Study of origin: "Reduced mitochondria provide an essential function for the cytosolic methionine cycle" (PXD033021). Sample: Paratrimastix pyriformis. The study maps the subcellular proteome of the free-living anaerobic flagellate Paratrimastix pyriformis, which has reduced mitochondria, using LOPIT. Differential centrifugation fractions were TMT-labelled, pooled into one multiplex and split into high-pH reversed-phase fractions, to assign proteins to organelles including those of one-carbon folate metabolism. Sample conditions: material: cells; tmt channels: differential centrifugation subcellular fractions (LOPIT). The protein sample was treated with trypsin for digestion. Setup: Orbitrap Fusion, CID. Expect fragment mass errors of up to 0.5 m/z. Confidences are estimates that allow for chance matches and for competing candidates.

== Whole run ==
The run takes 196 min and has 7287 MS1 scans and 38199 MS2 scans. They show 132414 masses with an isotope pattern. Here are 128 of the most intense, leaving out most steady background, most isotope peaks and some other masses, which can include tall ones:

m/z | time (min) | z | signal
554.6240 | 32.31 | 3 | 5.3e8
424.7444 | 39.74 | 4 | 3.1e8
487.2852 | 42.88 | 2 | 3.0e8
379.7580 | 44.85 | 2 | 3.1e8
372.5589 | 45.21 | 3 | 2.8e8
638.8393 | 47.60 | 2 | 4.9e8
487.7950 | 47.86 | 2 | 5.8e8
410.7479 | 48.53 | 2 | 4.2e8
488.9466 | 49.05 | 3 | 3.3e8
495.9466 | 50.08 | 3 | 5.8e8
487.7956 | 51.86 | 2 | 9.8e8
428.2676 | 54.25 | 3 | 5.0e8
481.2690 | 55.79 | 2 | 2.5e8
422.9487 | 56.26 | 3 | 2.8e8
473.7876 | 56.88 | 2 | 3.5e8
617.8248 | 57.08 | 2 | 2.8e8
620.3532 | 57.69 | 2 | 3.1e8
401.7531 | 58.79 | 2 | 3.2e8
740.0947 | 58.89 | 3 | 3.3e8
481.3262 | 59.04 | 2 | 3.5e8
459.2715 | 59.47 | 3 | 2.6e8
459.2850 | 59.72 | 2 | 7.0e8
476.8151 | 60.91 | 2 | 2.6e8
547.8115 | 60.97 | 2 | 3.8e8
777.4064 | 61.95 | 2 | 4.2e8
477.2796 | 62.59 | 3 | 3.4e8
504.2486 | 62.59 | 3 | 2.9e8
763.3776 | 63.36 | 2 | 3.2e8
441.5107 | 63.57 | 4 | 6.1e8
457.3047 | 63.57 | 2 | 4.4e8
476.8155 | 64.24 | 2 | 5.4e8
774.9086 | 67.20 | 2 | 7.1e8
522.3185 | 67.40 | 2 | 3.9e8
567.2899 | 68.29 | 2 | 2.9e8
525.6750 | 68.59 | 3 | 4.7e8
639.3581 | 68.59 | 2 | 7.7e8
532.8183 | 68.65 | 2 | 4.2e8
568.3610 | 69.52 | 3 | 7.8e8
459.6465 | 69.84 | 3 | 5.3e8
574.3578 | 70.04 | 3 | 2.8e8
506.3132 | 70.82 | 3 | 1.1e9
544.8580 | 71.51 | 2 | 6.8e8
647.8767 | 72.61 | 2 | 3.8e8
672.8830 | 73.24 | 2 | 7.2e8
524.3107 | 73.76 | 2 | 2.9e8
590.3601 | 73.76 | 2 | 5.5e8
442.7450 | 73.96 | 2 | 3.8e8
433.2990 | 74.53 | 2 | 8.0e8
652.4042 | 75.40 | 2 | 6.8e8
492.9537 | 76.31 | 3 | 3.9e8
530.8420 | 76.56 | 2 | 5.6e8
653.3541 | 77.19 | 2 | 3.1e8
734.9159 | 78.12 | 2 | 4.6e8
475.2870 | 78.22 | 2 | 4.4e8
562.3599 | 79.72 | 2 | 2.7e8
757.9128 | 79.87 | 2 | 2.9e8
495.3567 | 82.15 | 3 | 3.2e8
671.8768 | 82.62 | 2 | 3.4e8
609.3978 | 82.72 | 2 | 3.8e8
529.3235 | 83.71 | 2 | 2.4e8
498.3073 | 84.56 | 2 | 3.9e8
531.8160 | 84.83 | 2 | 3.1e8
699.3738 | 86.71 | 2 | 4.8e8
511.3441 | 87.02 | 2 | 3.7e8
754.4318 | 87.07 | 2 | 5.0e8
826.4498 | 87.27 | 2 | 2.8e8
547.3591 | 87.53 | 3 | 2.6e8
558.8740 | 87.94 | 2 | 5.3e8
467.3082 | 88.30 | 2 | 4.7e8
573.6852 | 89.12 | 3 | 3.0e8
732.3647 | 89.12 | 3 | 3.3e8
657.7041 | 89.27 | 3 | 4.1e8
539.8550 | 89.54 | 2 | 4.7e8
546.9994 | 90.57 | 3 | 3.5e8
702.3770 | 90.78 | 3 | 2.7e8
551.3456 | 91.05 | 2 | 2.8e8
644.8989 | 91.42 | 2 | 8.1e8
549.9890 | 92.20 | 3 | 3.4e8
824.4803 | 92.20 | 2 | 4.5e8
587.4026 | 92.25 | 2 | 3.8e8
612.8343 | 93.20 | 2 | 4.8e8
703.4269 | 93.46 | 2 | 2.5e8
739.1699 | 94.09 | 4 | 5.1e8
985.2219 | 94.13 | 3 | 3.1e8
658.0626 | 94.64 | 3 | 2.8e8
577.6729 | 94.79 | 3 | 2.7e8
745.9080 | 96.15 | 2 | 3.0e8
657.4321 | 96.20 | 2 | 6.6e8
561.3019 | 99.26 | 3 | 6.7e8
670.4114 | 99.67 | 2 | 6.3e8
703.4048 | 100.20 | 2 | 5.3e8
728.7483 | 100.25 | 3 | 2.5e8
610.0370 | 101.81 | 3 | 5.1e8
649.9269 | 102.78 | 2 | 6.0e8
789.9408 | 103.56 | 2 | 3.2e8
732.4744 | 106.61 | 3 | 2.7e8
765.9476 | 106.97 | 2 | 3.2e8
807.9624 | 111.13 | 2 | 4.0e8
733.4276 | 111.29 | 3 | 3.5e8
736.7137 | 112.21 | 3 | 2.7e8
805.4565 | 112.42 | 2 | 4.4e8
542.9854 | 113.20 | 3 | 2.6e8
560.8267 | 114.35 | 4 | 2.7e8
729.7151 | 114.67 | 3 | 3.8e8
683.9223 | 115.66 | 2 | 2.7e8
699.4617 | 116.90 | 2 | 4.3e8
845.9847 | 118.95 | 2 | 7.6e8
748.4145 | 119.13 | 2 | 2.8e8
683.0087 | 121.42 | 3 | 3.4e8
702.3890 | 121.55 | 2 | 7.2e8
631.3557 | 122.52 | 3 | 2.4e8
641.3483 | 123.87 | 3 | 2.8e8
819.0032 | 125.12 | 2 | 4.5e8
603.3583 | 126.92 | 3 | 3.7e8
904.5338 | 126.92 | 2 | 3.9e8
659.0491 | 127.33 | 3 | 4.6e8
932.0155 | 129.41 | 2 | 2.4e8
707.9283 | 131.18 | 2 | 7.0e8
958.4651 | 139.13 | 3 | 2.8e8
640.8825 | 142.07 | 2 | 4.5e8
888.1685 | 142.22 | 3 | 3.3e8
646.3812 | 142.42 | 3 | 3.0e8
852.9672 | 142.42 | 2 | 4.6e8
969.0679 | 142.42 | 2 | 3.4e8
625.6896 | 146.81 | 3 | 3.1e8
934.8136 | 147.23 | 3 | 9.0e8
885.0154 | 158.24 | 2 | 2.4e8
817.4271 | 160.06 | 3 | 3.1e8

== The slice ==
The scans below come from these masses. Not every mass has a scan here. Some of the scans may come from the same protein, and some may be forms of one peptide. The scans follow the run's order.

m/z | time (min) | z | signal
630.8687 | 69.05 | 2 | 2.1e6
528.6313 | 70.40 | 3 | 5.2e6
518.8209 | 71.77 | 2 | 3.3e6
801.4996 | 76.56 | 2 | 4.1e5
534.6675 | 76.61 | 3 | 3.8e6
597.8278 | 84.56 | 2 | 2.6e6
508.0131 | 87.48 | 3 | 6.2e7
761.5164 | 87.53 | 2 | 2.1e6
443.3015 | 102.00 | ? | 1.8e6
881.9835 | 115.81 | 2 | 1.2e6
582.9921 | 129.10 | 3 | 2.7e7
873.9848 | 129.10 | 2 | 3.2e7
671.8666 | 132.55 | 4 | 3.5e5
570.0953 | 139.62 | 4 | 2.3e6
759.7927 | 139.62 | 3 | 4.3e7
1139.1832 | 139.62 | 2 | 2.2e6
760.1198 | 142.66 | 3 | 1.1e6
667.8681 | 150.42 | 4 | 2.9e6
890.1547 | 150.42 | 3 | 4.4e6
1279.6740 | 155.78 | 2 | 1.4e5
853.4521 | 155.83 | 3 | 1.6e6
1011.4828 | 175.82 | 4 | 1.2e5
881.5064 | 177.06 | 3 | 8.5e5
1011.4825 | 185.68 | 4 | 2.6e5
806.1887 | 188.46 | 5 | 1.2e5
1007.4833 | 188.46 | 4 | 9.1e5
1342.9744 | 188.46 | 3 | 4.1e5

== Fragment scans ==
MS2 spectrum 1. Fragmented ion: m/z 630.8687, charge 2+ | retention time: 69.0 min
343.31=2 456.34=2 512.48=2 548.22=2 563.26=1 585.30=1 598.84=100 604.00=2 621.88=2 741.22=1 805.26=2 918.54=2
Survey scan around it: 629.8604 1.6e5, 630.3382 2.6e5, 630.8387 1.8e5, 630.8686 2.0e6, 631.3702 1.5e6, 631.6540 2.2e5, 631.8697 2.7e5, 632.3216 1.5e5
Top hit: [TMT6plex]-LIAAGM[Oxidation]NVAR
Match confidence: fairly confident
Interpreted peaks:
ion	m/z
b1	343.31
b2	456.34
precursor-H2O++	621.88
y9	918.54

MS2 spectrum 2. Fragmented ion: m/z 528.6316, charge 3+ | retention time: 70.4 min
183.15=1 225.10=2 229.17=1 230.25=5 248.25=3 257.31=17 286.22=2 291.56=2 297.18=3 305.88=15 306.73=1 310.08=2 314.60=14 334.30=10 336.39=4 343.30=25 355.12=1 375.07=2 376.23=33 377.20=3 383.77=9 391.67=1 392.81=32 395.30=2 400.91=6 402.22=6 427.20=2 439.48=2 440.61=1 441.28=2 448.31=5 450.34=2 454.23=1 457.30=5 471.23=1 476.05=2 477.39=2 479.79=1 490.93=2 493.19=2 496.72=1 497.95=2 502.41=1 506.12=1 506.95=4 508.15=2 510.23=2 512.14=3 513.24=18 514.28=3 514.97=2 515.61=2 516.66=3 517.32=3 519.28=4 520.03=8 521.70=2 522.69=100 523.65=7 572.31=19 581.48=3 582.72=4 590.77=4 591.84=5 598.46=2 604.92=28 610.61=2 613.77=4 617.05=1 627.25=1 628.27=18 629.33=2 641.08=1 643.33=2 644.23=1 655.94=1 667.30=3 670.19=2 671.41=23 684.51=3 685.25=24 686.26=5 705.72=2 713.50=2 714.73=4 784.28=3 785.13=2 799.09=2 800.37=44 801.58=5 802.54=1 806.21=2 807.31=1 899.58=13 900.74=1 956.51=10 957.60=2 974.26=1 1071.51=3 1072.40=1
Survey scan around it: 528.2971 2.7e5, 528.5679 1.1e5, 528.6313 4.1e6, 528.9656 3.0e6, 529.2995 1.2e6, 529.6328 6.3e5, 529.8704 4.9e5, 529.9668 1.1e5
Top hit: [TMT6plex]-GDLGVEVGN[Deamidated]HK[TMT6plex]
Match confidence: confident
Interpreted peaks:
ion	m/z
y2++	257.31
y3++	314.60
y4++	343.30
y1	376.23
y1 isotope	377.20
y5++	392.81
b2	402.22
b7++	450.34
y6++	457.30
y7++	506.95
y2	513.24
y2 isotope	514.28
precursor-H2O+++	522.69
b4	572.31
y9++	591.84
b10++	604.92
y3	628.27
y3 isotope	629.33
y4-H2O	667.30
b5	671.41
y4	685.25
y4 isotope	686.26
b6	800.37
b7	899.58
b7 isotope	900.74
b8	956.51
b8 isotope	957.60
b9	1071.51
b9 isotope	1072.40

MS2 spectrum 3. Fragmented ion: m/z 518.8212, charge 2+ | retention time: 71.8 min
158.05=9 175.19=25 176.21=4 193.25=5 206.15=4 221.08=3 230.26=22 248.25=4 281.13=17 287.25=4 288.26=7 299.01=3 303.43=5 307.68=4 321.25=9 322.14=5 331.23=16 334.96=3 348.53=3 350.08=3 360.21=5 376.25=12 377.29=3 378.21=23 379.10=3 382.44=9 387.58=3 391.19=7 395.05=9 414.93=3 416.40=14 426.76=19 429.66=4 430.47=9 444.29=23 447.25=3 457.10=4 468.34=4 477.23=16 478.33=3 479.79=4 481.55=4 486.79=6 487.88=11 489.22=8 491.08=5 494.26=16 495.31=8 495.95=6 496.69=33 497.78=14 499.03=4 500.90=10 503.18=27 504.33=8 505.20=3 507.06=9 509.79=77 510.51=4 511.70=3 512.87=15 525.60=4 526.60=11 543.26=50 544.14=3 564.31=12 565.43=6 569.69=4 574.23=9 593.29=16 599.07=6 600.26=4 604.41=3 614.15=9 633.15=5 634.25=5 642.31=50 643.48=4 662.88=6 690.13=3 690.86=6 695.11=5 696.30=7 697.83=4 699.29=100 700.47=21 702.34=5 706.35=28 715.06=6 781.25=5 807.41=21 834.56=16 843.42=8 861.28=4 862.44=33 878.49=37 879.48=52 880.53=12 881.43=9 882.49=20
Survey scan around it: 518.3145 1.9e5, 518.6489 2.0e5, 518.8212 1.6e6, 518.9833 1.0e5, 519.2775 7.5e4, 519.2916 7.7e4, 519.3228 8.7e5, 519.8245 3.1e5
Top hit: [TMT6plex]-TLVVGYR
Match confidence: fairly confident
Interpreted peaks:
ion	m/z
y1-NH3	158.05
y1	175.19
b1	331.23
y3-NH3	378.21
y3-NH3 isotope	379.10
y3	395.05
a2	416.40
b2	444.29
y4-NH3	477.23
y4-NH3 isotope	478.33
y4	494.26
precursor-H2O++	509.79
b3	543.26
b3 isotope	544.14
y5	593.29
b4	642.31
b4 isotope	643.48
b5	699.29
b5 isotope	700.47
y6	706.35
b6	862.44

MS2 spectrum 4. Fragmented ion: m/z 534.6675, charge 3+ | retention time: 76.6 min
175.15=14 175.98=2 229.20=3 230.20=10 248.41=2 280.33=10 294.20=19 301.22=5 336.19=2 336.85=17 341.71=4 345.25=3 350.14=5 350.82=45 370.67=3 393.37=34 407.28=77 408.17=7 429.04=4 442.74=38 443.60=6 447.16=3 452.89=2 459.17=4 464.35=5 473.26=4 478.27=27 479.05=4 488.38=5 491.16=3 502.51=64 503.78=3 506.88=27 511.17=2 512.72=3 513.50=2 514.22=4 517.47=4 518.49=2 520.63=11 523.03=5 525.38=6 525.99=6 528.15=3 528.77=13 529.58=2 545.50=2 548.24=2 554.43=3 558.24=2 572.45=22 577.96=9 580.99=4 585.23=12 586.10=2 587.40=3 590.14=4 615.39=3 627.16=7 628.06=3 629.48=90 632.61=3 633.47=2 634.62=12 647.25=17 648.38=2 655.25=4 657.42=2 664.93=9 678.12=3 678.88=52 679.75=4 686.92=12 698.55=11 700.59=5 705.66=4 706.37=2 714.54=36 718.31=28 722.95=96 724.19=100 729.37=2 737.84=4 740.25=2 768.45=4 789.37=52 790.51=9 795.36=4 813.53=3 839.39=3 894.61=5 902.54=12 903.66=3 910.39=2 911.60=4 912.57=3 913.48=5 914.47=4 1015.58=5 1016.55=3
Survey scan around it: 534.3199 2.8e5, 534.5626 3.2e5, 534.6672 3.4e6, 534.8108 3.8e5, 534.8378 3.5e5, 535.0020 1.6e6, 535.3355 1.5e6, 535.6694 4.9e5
Top hit: [TMT6plex]-K[TMT6plex]LIAAGMNVAR
Match confidence: confident
Interpreted peaks:
ion	m/z
y1	175.15
y4++	230.20
b1++	294.20
y3	345.25
b2++	350.82
b3++	407.28
b4++	442.74
y4	459.17
b5++	478.27
b6++	506.88
precursor-H2O+++	528.77
b7++	572.45
b1	587.40
b8++	629.48
y6	647.25
y6 isotope	648.38
b9++	678.88
b2	700.59
b10++	714.54
y7	718.31
y8	789.37
y8 isotope	790.51
b3	813.53
y9	902.54
y9 isotope	903.66
y10	1015.58
y10 isotope	1016.55

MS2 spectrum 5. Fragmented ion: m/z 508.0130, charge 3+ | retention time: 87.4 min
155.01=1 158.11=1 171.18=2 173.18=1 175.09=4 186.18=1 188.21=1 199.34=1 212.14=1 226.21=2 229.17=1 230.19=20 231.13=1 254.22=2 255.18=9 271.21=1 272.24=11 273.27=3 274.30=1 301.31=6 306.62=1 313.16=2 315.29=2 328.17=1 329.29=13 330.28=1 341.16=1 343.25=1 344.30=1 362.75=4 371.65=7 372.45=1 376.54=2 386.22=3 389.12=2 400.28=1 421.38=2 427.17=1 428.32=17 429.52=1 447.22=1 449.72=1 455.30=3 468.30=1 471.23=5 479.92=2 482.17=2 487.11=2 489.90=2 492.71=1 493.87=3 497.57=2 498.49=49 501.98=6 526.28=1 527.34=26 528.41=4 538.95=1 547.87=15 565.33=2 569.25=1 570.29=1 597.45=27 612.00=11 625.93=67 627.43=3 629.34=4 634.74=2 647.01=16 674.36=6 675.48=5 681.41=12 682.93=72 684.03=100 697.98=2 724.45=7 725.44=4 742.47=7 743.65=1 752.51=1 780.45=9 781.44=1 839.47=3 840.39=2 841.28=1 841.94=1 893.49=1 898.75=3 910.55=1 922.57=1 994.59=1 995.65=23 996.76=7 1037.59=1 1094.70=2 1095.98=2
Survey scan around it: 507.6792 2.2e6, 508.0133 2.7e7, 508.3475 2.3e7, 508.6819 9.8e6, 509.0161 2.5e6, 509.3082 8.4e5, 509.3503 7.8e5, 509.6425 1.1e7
Top hit: [TMT6plex]-VVVPGVLK[TMT6plex]PR
Match confidence: confident
Interpreted peaks:
ion	m/z
y1	175.09
y2-H2O	254.22
y2-NH3 or b3-H2O++	255.18
y2	272.24
a1	301.31
y3++	315.29
b1	329.29
y4++	371.65
b2	428.32
b2 isotope	429.52
y7++	498.49
b3	527.34
b3 isotope	528.41
y8++	547.87
y9++	597.45
b8++	625.93
y3	629.34
b9++	674.36
b5	681.41
y4-H2O	724.45
y4	742.47
y4 isotope	743.65
b6	780.45
b6 isotope	781.44
y7	995.65
y7 isotope	996.76
y8	1094.70

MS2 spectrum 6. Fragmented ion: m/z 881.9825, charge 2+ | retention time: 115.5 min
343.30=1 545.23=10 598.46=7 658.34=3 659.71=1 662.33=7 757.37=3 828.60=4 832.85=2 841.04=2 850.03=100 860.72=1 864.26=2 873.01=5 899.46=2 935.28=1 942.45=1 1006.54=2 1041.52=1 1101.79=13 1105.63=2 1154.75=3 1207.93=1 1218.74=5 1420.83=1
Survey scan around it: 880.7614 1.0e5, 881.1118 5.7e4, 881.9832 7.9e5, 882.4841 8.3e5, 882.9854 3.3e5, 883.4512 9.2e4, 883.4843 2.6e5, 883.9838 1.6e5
Top hit: [TMT6plex]-LSDIVAASDGIM[Oxidation]VAR
Match confidence: confident
Interpreted peaks:
ion	m/z
b1	343.30
b3	545.23
b4	658.34
y6	662.33
b5	757.37
b6	828.60
y8	864.26
precursor-H2O++	873.01
b7	899.46
b9	1101.79
y12	1218.74

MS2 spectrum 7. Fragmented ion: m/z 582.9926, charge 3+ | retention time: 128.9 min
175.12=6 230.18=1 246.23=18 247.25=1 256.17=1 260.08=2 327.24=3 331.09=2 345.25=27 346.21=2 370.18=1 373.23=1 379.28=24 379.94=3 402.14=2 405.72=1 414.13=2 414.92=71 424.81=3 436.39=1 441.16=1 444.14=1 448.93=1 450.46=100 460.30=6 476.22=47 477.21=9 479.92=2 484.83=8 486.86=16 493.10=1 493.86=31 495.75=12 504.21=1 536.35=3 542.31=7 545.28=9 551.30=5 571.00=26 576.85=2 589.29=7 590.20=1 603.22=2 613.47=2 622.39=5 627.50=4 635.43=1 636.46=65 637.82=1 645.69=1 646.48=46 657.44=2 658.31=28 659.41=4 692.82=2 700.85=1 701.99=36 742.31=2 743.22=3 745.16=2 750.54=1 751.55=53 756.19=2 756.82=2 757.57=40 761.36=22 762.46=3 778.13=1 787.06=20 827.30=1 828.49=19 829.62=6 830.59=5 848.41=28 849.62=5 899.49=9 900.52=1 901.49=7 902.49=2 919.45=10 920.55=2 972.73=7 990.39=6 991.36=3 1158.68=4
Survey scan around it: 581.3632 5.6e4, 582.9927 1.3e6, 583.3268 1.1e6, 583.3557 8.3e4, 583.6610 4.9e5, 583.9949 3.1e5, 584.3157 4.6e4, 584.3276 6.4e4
Relative to scan 6, this peptide measures about 15.99 Da lighter. The peaks in common include scan 6's b4, b5, b6 and b7. Moved by the same mass: scan 6's y6 to 646.48, y8 to 848.41.
Top hit: [TMT6plex]-LSDIVAASDGIMVAR
Match confidence: confident
Interpreted peaks:
ion	m/z
y1	175.12
y2	246.23
y3-H2O	327.24
y3	345.25
b5++	379.28
b6++	414.92
y8++	424.81
b7++	450.46
y9++	460.30
y4	476.22
y4 isotope	477.21
b8-H2O++	484.83
y10-H2O++	486.86
b8++	493.86
y10++	495.75
y11-H2O++	536.35
b9-H2O++	542.31
b3 or y11++	545.28
b9++	551.30
b10-H2O++	571.00
y5	589.29
y5 isotope	590.20
b11-H2O++	627.50
b11++	636.46
y6	646.48
b4	658.31
b12++	701.99
b13++	751.55
b5	757.57
y7	761.36
y7 isotope	762.46
b14++	787.06
b6	828.49
b6 isotope	829.62
y8	848.41
b7	899.49
b7 isotope	900.52
y9	919.45
y9 isotope	920.55
y10	990.39
y10 isotope	991.36
b10	1158.68

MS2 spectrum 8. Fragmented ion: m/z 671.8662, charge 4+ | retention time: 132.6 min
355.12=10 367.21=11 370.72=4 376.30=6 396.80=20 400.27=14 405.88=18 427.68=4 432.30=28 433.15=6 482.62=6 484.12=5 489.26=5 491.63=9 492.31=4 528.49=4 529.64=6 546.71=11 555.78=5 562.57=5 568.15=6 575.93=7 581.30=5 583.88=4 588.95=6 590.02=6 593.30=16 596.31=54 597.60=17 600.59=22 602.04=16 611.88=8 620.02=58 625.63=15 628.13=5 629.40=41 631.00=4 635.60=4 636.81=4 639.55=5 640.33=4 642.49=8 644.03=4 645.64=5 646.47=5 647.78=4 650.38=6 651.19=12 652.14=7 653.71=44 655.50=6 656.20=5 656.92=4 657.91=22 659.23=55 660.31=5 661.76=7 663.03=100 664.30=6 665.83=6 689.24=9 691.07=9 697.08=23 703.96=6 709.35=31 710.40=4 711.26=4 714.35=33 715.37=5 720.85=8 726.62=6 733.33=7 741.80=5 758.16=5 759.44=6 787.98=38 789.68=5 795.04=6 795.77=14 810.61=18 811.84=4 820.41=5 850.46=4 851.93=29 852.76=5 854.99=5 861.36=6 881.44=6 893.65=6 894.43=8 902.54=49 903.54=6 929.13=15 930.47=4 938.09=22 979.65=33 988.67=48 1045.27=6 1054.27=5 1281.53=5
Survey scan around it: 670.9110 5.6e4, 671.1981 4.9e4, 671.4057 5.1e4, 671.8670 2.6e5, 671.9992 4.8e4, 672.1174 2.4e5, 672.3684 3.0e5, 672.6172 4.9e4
Top hit: [TMT6plex]-GIPVITATQM[Oxidation]LESMINNPRPTR
Match confidence: confident
Interpreted peaks:
ion	m/z
y3-H2O or b5++	355.12
b2	400.27
b6++	405.88
y10++	593.30
b4	596.31
y15+++	602.04
y16+++	625.63
b10++	629.40
y11++	657.91
y17+++	659.23
y18+++	697.08
b5	709.35
b5 isotope	710.40
y12++	714.35
y13++	787.98
b6	810.61
y14++	851.93
b7	881.44
y15++	902.54
y16-H2O++	929.13
y16++	938.09
y17++	988.67

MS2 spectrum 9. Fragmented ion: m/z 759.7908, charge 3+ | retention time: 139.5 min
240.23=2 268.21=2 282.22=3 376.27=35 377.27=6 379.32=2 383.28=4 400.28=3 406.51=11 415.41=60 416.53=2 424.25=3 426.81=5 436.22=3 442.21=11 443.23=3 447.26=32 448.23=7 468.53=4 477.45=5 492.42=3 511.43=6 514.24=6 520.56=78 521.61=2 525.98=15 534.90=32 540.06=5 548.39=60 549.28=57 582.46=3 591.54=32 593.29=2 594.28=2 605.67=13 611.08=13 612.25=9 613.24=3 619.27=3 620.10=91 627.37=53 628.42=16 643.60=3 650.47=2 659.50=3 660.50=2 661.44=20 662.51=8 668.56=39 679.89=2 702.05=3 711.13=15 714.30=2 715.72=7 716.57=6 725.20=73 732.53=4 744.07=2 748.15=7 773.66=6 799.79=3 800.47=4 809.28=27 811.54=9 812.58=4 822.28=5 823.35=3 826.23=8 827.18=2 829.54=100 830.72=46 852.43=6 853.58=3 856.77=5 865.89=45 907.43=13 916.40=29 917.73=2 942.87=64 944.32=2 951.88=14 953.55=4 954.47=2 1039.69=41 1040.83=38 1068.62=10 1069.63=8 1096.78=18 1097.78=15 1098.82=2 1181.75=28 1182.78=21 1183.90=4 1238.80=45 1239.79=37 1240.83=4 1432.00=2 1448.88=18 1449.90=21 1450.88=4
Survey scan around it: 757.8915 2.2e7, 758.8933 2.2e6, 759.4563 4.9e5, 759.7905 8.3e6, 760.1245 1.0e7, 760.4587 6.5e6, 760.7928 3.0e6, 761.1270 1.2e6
Top hit: [TMT6plex]-GINLPQTDLGPLPALTAK[TMT6plex]
Match confidence: confident
Interpreted peaks:
ion	m/z
y1	376.27
y1 isotope	377.27
b2	400.28
y6++	415.41
y2	447.26
y2 isotope	448.23
b3	514.24
y8++	520.56
y3	548.39
b9++	591.54
y10++	605.67
b10-H2O++	611.08
b10++	620.10
b4	627.37
b4 isotope	628.42
y4	661.44
y4 isotope	662.51
b11++	668.56
b12++	725.20
y5	732.53
b14++	809.28
y6-H2O	811.54
y14++	826.23
y6	829.54
y6 isotope	830.72
b15++	865.89
b16++	916.40
b17++	951.88
b7	953.55
b7 isotope	954.47
y8	1039.69
b8	1068.62
b8 isotope	1069.63
y9	1096.78
y9 isotope	1097.78
b9	1181.75
b9 isotope	1182.78
b10	1238.80
b10 isotope	1239.79
b12	1448.88

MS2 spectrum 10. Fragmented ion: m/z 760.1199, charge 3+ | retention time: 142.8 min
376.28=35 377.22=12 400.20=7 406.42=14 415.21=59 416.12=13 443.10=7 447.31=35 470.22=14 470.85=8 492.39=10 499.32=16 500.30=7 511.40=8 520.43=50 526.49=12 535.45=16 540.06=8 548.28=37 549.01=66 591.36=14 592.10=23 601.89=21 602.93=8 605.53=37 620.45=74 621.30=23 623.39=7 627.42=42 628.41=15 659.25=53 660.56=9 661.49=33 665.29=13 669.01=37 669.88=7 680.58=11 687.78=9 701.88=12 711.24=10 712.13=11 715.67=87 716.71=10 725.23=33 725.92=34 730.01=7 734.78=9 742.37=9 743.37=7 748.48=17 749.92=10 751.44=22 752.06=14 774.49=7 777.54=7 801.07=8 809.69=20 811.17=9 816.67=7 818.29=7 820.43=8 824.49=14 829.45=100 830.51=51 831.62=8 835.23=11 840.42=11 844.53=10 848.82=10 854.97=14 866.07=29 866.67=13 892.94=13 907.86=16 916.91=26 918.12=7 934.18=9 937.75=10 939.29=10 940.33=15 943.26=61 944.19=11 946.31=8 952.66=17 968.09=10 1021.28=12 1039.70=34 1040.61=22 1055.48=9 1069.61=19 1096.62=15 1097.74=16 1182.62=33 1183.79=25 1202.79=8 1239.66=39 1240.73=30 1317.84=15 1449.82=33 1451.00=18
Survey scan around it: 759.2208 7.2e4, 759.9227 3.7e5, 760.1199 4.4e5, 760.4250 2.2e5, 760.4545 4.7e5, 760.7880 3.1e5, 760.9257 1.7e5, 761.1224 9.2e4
Compared with scan 9, the neutral mass is about 0.99 Da heavier. The peaks in common include that scan's y2, y3, y4, y6, y8, y8++, y9 and y10++.
Top hit: [TMT6plex]-GINLPQ[Deamidated]TDLGPLPALTAK[TMT6plex]
Match confidence: tentative
Lower-ranked matches: [TMT6plex]-GIN[Deamidated]LPQTDLGPLPALTAK[TMT6plex] (tentative)
These differ only in where the modification sits.
Interpreted peaks for the leading candidate:
ion	m/z
y1	376.28
y1 isotope	377.22
b2	400.20
y2	447.31
y8++	520.43
y3	548.28
y9++	549.01
b9++	592.10
y10++	605.53
b10++	620.45
b4	627.42
b4 isotope	628.41
y4	661.49
b11++	669.01
b12++	725.23
b14++	809.69
y6	829.45
y6 isotope	830.51
b15++	866.07
y16++	940.33
b17-H2O++	943.26
y8	1039.70
y8 isotope	1040.61
b8	1069.61
y9	1096.62
b9	1182.62
b9 isotope	1183.79
b10	1239.66
b10 isotope	1240.73
b12	1449.82
b12 isotope	1451.00

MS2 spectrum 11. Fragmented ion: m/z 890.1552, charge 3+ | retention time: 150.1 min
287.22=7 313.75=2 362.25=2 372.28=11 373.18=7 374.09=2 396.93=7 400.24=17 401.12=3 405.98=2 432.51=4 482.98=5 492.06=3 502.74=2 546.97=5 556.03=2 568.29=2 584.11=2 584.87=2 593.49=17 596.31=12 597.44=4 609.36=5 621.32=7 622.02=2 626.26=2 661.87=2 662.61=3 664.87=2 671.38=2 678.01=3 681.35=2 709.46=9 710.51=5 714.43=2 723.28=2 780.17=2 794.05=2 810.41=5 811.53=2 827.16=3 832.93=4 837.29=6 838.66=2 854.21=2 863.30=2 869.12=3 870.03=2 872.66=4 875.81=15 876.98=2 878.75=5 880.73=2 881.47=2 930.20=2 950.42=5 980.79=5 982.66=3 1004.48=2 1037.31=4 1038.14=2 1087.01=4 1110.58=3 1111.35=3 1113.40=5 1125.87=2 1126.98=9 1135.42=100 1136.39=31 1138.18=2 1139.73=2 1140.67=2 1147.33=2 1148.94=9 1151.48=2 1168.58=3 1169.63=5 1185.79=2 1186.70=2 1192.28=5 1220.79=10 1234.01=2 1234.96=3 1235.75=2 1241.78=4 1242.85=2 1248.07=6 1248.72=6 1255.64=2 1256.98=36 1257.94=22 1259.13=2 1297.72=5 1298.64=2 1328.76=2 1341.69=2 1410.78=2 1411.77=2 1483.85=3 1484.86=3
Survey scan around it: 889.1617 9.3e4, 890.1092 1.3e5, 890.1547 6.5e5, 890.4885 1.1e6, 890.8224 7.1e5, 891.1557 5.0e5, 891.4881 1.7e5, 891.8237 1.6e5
Against scan 8, this peptide measures about 15.99 Da lighter. The peaks in common include that scan's b2, b4, b5, b6, b7 and y10++.
Top hit: [TMT6plex]-GIPVITATQMLESMINNPRPTR
Match confidence: confident
Interpreted peaks:
ion	m/z
b1	287.22
a2	372.28
b2	400.24
b2 isotope	401.12
y10++	593.49
b4	596.31
b4 isotope	597.44
y5-NH3	609.36
y5	626.26
b11++	678.01
b5	709.46
b6	810.41
b6 isotope	811.53
b7	881.47
b8	982.66
b9	1110.58
y20++	1135.42
b19++	1148.94
y10-NH3	1168.58
b10	1241.78
b10 isotope	1242.85
b12	1483.85
b12 isotope	1484.86

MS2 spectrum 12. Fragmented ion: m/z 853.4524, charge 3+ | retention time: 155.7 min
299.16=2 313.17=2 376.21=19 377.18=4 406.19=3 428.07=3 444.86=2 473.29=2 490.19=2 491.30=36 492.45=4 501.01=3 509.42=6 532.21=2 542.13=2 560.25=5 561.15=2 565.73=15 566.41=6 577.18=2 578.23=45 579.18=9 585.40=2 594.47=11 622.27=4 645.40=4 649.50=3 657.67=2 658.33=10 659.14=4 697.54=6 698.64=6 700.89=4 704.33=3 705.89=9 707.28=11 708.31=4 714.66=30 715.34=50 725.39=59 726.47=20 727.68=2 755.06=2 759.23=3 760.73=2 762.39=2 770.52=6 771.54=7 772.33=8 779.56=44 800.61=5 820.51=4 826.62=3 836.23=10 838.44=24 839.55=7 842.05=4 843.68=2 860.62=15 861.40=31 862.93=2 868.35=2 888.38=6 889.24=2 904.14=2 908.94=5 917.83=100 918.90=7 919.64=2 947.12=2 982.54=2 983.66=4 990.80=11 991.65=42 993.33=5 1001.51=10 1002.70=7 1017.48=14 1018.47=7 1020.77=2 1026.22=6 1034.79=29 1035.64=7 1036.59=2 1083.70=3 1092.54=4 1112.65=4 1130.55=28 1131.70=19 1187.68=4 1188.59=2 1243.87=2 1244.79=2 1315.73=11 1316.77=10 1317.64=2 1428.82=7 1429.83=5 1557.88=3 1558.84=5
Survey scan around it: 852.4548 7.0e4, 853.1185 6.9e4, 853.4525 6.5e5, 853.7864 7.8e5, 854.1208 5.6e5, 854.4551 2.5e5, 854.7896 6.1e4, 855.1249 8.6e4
Top hit: [TMT6plex]-TSNLNEELGQIEYIFSDK[TMT6plex]
Match confidence: confident
Interpreted peaks:
ion	m/z
y1	376.21
y1 isotope	377.18
y2-H2O	473.29
y2	491.30
y2 isotope	492.45
b3	532.21
y3-H2O	560.25
y3-H2O isotope	561.15
y7++ or b8++	565.73
y3	578.23
y3 isotope	579.18
b9++	594.47
y8++	622.27
b4	645.40
b10++	658.33
b11-H2O++ or y10-H2O++	705.89
y4-H2O	707.28
y10++ or b11++	714.66
y4	725.39
y4 isotope	726.47
y11++	771.54
b12++	779.56
y5-H2O	820.51
y12++	836.23
y5	838.44
y5 isotope	839.55
b13++	861.40
b6	888.38
b6 isotope	889.24
b14++	917.83
b15++	990.80
y6	1001.51
y6 isotope	1002.70
b7	1017.48
b7 isotope	1018.47
b16++	1034.79
y7 or b8	1130.55
b9	1187.68
b9 isotope	1188.59
b10	1315.73
b10 isotope	1316.77
b12	1557.88

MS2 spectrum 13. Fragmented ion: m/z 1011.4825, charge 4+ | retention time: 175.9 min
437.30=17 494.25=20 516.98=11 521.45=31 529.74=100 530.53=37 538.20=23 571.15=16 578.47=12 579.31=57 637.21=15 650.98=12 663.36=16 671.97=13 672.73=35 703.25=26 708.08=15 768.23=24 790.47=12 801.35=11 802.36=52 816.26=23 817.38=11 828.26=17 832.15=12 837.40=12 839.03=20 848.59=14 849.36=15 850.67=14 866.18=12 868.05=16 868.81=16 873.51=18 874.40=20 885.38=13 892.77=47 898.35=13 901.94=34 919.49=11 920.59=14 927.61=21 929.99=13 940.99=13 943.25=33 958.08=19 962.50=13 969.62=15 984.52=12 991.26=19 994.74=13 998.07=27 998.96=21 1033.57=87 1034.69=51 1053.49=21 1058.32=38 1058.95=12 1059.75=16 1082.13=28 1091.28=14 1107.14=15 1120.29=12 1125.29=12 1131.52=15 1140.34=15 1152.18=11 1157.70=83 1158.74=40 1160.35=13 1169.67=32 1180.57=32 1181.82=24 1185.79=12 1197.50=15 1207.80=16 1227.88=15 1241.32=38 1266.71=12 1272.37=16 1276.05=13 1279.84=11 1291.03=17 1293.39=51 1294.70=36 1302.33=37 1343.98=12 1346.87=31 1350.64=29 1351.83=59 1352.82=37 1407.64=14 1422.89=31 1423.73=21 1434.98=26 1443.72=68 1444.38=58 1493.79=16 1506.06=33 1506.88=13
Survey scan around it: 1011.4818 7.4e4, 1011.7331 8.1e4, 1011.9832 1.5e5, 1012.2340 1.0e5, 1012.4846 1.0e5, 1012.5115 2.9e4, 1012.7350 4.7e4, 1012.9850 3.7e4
Top hit: [TMT6plex]-AEASDVANAVWDGTDAVM[Oxidation]LSAETAAGNFPVEAVTMMR
Match confidence: confident
Interpreted peaks:
ion	m/z
y3	437.30
y4	538.20
y5	637.21
b5	703.25
b6	802.36
y7	837.40
b7	873.51
y8-NH3	919.49
b8-H2O	969.62
y19++	998.07
y9	1033.57
y9 isotope	1034.69
b20++	1125.29
b10	1157.70
b10 isotope	1158.74
y10	1180.57
y25++	1293.39
y11	1294.70
b24-H2O++	1302.33
b25++	1346.87
y26++	1350.64
y12	1351.83
y12 isotope	1352.82
y13	1422.89
y13 isotope	1423.73
y27++	1443.72
y14	1493.79
b28++	1506.06

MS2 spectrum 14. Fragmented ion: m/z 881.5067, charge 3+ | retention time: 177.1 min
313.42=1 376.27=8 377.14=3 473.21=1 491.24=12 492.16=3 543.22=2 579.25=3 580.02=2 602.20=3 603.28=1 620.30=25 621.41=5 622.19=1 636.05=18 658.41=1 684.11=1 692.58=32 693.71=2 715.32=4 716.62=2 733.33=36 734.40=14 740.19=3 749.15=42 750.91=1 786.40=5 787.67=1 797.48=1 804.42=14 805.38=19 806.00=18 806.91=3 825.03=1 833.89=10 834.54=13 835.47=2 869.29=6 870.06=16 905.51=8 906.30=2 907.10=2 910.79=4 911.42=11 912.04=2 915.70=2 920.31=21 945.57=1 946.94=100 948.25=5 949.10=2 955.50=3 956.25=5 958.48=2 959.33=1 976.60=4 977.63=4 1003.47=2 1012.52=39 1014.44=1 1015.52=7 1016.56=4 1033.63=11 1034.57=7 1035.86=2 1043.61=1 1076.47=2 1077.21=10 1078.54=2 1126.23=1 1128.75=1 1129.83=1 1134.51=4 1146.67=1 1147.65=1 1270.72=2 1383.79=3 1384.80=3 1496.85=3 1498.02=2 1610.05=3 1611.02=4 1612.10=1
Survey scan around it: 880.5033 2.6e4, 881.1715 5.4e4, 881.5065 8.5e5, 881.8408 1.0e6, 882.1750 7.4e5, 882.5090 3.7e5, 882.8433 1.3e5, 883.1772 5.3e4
Top hit: [TMT6plex]-LSNEIEQNLLLLGATAIEDK[TMT6plex]
Match confidence: confident
Interpreted peaks:
ion	m/z
y1	376.27
y1 isotope	377.14
y2	491.24
y2 isotope	492.16
y3-H2O	602.20
y3-H2O isotope	603.28
y3	620.30
b9++	636.05
b10++	692.58
y4-H2O	715.32
y4	733.33
y4 isotope	734.40
b11++	749.15
y5	804.42
b12++	805.38
b13++	833.89
y6	905.51
b15-H2O++ or b15-NH3++	911.42
b15++ or y15-H2O++	920.31
b16-H2O++ or b16-NH3++	946.94
b16++	955.50
y7-H2O	958.48
y7-H2O isotope	959.33
b17++	1012.52
y8	1033.63
y8 isotope	1034.57
b10	1383.79
b10 isotope	1384.80
b11	1496.85
b11 isotope	1498.02
b12	1610.05

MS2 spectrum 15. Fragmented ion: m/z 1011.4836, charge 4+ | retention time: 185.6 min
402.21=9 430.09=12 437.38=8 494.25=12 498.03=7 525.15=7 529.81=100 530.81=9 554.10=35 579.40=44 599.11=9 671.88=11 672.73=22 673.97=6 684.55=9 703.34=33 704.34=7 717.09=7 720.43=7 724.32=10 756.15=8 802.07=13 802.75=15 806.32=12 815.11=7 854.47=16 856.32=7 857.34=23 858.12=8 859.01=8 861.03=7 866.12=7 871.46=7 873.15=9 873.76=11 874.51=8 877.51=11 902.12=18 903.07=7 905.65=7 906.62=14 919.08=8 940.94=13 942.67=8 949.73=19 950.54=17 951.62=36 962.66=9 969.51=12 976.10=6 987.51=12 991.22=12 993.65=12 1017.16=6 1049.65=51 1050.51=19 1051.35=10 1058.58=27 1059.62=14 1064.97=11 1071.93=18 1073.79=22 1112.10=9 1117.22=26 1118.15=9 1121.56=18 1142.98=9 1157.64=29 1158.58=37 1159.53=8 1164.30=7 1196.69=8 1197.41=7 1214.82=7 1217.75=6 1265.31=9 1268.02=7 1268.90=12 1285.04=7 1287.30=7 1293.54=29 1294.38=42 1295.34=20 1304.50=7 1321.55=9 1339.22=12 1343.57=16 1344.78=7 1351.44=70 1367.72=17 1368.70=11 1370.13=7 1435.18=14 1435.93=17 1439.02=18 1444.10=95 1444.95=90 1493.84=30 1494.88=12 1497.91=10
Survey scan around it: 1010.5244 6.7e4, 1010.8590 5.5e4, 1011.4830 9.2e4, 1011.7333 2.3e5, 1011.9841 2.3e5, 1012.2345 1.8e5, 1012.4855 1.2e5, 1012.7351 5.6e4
The same precursor as scan 13, but 10 min later. A modification may sit on another residue here, which would move the fragments between the two sites. The peaks in common include that scan's b5, b10 and y27++.
Top hit: [TMT6plex]-AEASDVANAVWDGTDAVMLSAETAAGNFPVEAVTM[Oxidation]MR
Match confidence: tentative
Lower-ranked matches: [TMT6plex]-AEASDVANAVWDGTDAVMLSAETAAGNFPVEAVTMM[Oxidation]R (tentative)
These differ only in where the modification sits.
Interpreted peaks for the leading candidate:
ion	m/z
a2 or b6++	402.21
b9++	529.81
y4	554.10
b10++	579.40
y12++	684.55
b5	703.34
b5 isotope	704.34
y6	724.32
y18++	949.73
b17++	951.62
b8-H2O	969.51
b8	987.51
b18++	1017.16
y9	1049.65
y9 isotope	1050.51
b9	1058.58
b9 isotope	1059.62
b19++	1073.79
b20++	1117.22
b10	1157.64
y10	1196.69
b24-H2O++	1294.38
y12	1367.72
y12 isotope	1368.70
y27++	1444.10
b28++	1497.91

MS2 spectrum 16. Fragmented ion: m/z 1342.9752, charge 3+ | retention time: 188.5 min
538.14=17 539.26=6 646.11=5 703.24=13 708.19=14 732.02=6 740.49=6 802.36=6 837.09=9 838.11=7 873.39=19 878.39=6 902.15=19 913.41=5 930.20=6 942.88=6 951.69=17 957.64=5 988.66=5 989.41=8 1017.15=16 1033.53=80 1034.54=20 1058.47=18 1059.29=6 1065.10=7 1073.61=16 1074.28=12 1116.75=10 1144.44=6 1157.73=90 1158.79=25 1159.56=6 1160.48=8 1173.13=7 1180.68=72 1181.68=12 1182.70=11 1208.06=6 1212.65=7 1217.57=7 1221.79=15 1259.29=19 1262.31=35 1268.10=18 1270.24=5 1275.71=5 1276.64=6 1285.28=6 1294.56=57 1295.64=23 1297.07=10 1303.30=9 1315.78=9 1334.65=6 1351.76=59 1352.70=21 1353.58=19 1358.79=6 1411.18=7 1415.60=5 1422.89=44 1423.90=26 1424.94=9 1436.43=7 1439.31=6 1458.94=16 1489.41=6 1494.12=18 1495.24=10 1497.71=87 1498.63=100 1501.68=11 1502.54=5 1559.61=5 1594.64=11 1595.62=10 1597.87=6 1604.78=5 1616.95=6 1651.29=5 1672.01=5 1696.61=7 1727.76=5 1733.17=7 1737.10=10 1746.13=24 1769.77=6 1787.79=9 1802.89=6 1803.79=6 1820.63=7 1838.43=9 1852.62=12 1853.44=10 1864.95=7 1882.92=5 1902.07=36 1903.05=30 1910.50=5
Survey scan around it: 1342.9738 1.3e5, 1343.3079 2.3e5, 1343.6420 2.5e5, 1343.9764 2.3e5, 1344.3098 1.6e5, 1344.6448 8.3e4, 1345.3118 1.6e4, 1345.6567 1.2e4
Against scan 13, the neutral mass is about 16.00 Da lighter. The peaks in common include scan 13's b7, b10, y4, y9, y10, y11, y12 and y13. Moved by the same mass, divided by the ion's charge: that scan's b28++ to 1497.71, y25++ to 1285.28.
Top hit: [TMT6plex]-AEASDVANAVWDGTDAVMLSAETAAGNFPVEAVTMMR
Match confidence: confident
Interpreted peaks:
ion	m/z
y4	538.14
y4 isotope	539.26
b5	703.24
y6	708.19
b6	802.36
b7	873.39
b16++	902.15
b17++	951.69
b18++	1017.15
y9	1033.53
y9 isotope	1034.54
b9	1058.47
b9 isotope	1059.29
b19++	1073.61
b10	1157.73
b10 isotope	1158.79
y10	1180.68
y10 isotope	1181.68
y25++	1285.28
y11	1294.56
y11 isotope	1295.64
b24++	1303.30
a11	1315.78
y12	1351.76
y12 isotope	1352.70
y13	1422.89
y13 isotope	1423.90
b12	1458.94
b28++	1497.71
y15	1594.64
y15 isotope	1595.62
b14	1616.95
b16	1802.89
b16 isotope	1803.79
b35-H2O++	1852.62
y18-NH3	1864.95
b17	1902.07
b17 isotope	1903.05

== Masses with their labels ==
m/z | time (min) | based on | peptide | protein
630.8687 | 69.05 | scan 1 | [TMT6plex]-LIAAGM[Oxidation]NVAR | Pyruvate kinase (A0ABQ8UQ29)
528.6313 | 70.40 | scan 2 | [TMT6plex]-GDLGVEVGN[Deamidated]HK[TMT6plex] | Pyruvate kinase (A0ABQ8UQ29)
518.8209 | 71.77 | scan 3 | [TMT6plex]-TLVVGYR | Phospholipid-transporting ATPase (A0ABQ8UPZ3)
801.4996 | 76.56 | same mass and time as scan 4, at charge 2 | [TMT6plex]-K[TMT6plex]LIAAGMNVAR | Pyruvate kinase (A0ABQ8UQ29)
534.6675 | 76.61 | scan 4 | [TMT6plex]-K[TMT6plex]LIAAGMNVAR | Pyruvate kinase (A0ABQ8UQ29)
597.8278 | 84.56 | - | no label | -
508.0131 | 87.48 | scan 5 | [TMT6plex]-VVVPGVLK[TMT6plex]PR | Pyruvate kinase (A0ABQ8UQ29)
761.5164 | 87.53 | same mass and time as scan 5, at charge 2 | [TMT6plex]-VVVPGVLK[TMT6plex]PR | Pyruvate kinase (A0ABQ8UQ29)
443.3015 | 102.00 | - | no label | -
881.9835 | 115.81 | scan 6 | [TMT6plex]-LSDIVAASDGIM[Oxidation]VAR | Pyruvate kinase (A0ABQ8UQ29)
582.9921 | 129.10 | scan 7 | [TMT6plex]-LSDIVAASDGIMVAR | Pyruvate kinase (A0ABQ8UQ29)
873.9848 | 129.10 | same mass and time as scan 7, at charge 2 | [TMT6plex]-LSDIVAASDGIMVAR | Pyruvate kinase (A0ABQ8UQ29)
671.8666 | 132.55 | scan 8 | [TMT6plex]-GIPVITATQM[Oxidation]LESMINNPRPTR | Pyruvate kinase (A0ABQ8UQ29)
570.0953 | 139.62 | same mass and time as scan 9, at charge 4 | [TMT6plex]-GINLPQTDLGPLPALTAK[TMT6plex] | Pyruvate kinase (A0ABQ8UQ29)
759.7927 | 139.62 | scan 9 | [TMT6plex]-GINLPQTDLGPLPALTAK[TMT6plex] | Pyruvate kinase (A0ABQ8UQ29)
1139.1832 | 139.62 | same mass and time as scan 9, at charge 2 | [TMT6plex]-GINLPQTDLGPLPALTAK[TMT6plex] | Pyruvate kinase (A0ABQ8UQ29)
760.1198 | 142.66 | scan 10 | [TMT6plex]-GINLPQ[Deamidated]TDLGPLPALTAK[TMT6plex] (site uncertain) | Pyruvate kinase (A0ABQ8UQ29)
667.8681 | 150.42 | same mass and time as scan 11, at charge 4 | [TMT6plex]-GIPVITATQMLESMINNPRPTR | Pyruvate kinase (A0ABQ8UQ29)
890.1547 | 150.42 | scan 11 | [TMT6plex]-GIPVITATQMLESMINNPRPTR | Pyruvate kinase (A0ABQ8UQ29)
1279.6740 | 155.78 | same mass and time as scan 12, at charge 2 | [TMT6plex]-TSNLNEELGQIEYIFSDK[TMT6plex] | Phospholipid-transporting ATPase (A0ABQ8UPZ3)
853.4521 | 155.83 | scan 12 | [TMT6plex]-TSNLNEELGQIEYIFSDK[TMT6plex] | Phospholipid-transporting ATPase (A0ABQ8UPZ3)
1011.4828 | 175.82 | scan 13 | [TMT6plex]-AEASDVANAVWDGTDAVM[Oxidation]LSAETAAGNFPVEAVTMMR | Pyruvate kinase (A0ABQ8UQ29)
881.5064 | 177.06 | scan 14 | [TMT6plex]-LSNEIEQNLLLLGATAIEDK[TMT6plex] | Phospholipid-transporting ATPase (A0ABQ8UPZ3)
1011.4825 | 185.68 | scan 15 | [TMT6plex]-AEASDVANAVWDGTDAVMLSAETAAGNFPVEAVTM[Oxidation]MR (site uncertain) | Pyruvate kinase (A0ABQ8UQ29)
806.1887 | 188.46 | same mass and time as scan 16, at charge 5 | [TMT6plex]-AEASDVANAVWDGTDAVMLSAETAAGNFPVEAVTMMR | Pyruvate kinase (A0ABQ8UQ29)
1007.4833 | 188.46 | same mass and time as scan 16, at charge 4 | [TMT6plex]-AEASDVANAVWDGTDAVMLSAETAAGNFPVEAVTMMR | Pyruvate kinase (A0ABQ8UQ29)
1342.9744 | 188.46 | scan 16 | [TMT6plex]-AEASDVANAVWDGTDAVMLSAETAAGNFPVEAVTMMR | Pyruvate kinase (A0ABQ8UQ29)

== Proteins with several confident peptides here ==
- Scans 1, 2, 4, 5, 6, 7, 8, 9, 10, 11, 13, 15 and 16: 8 peptides of Pyruvate kinase (PAPYR_3216, A0ABQ8UQ29). These scans cover residues 23-33, 151-160, 162-179, 236-261 and 277-335 of its 642 residues.
- Scans 3, 12 and 14: 3 peptides of Phospholipid-transporting ATPase (PAPYR_5284, A0ABQ8UPZ3). These scans cover residues 423-440, 696-702 and 734-753 of its 940 residues.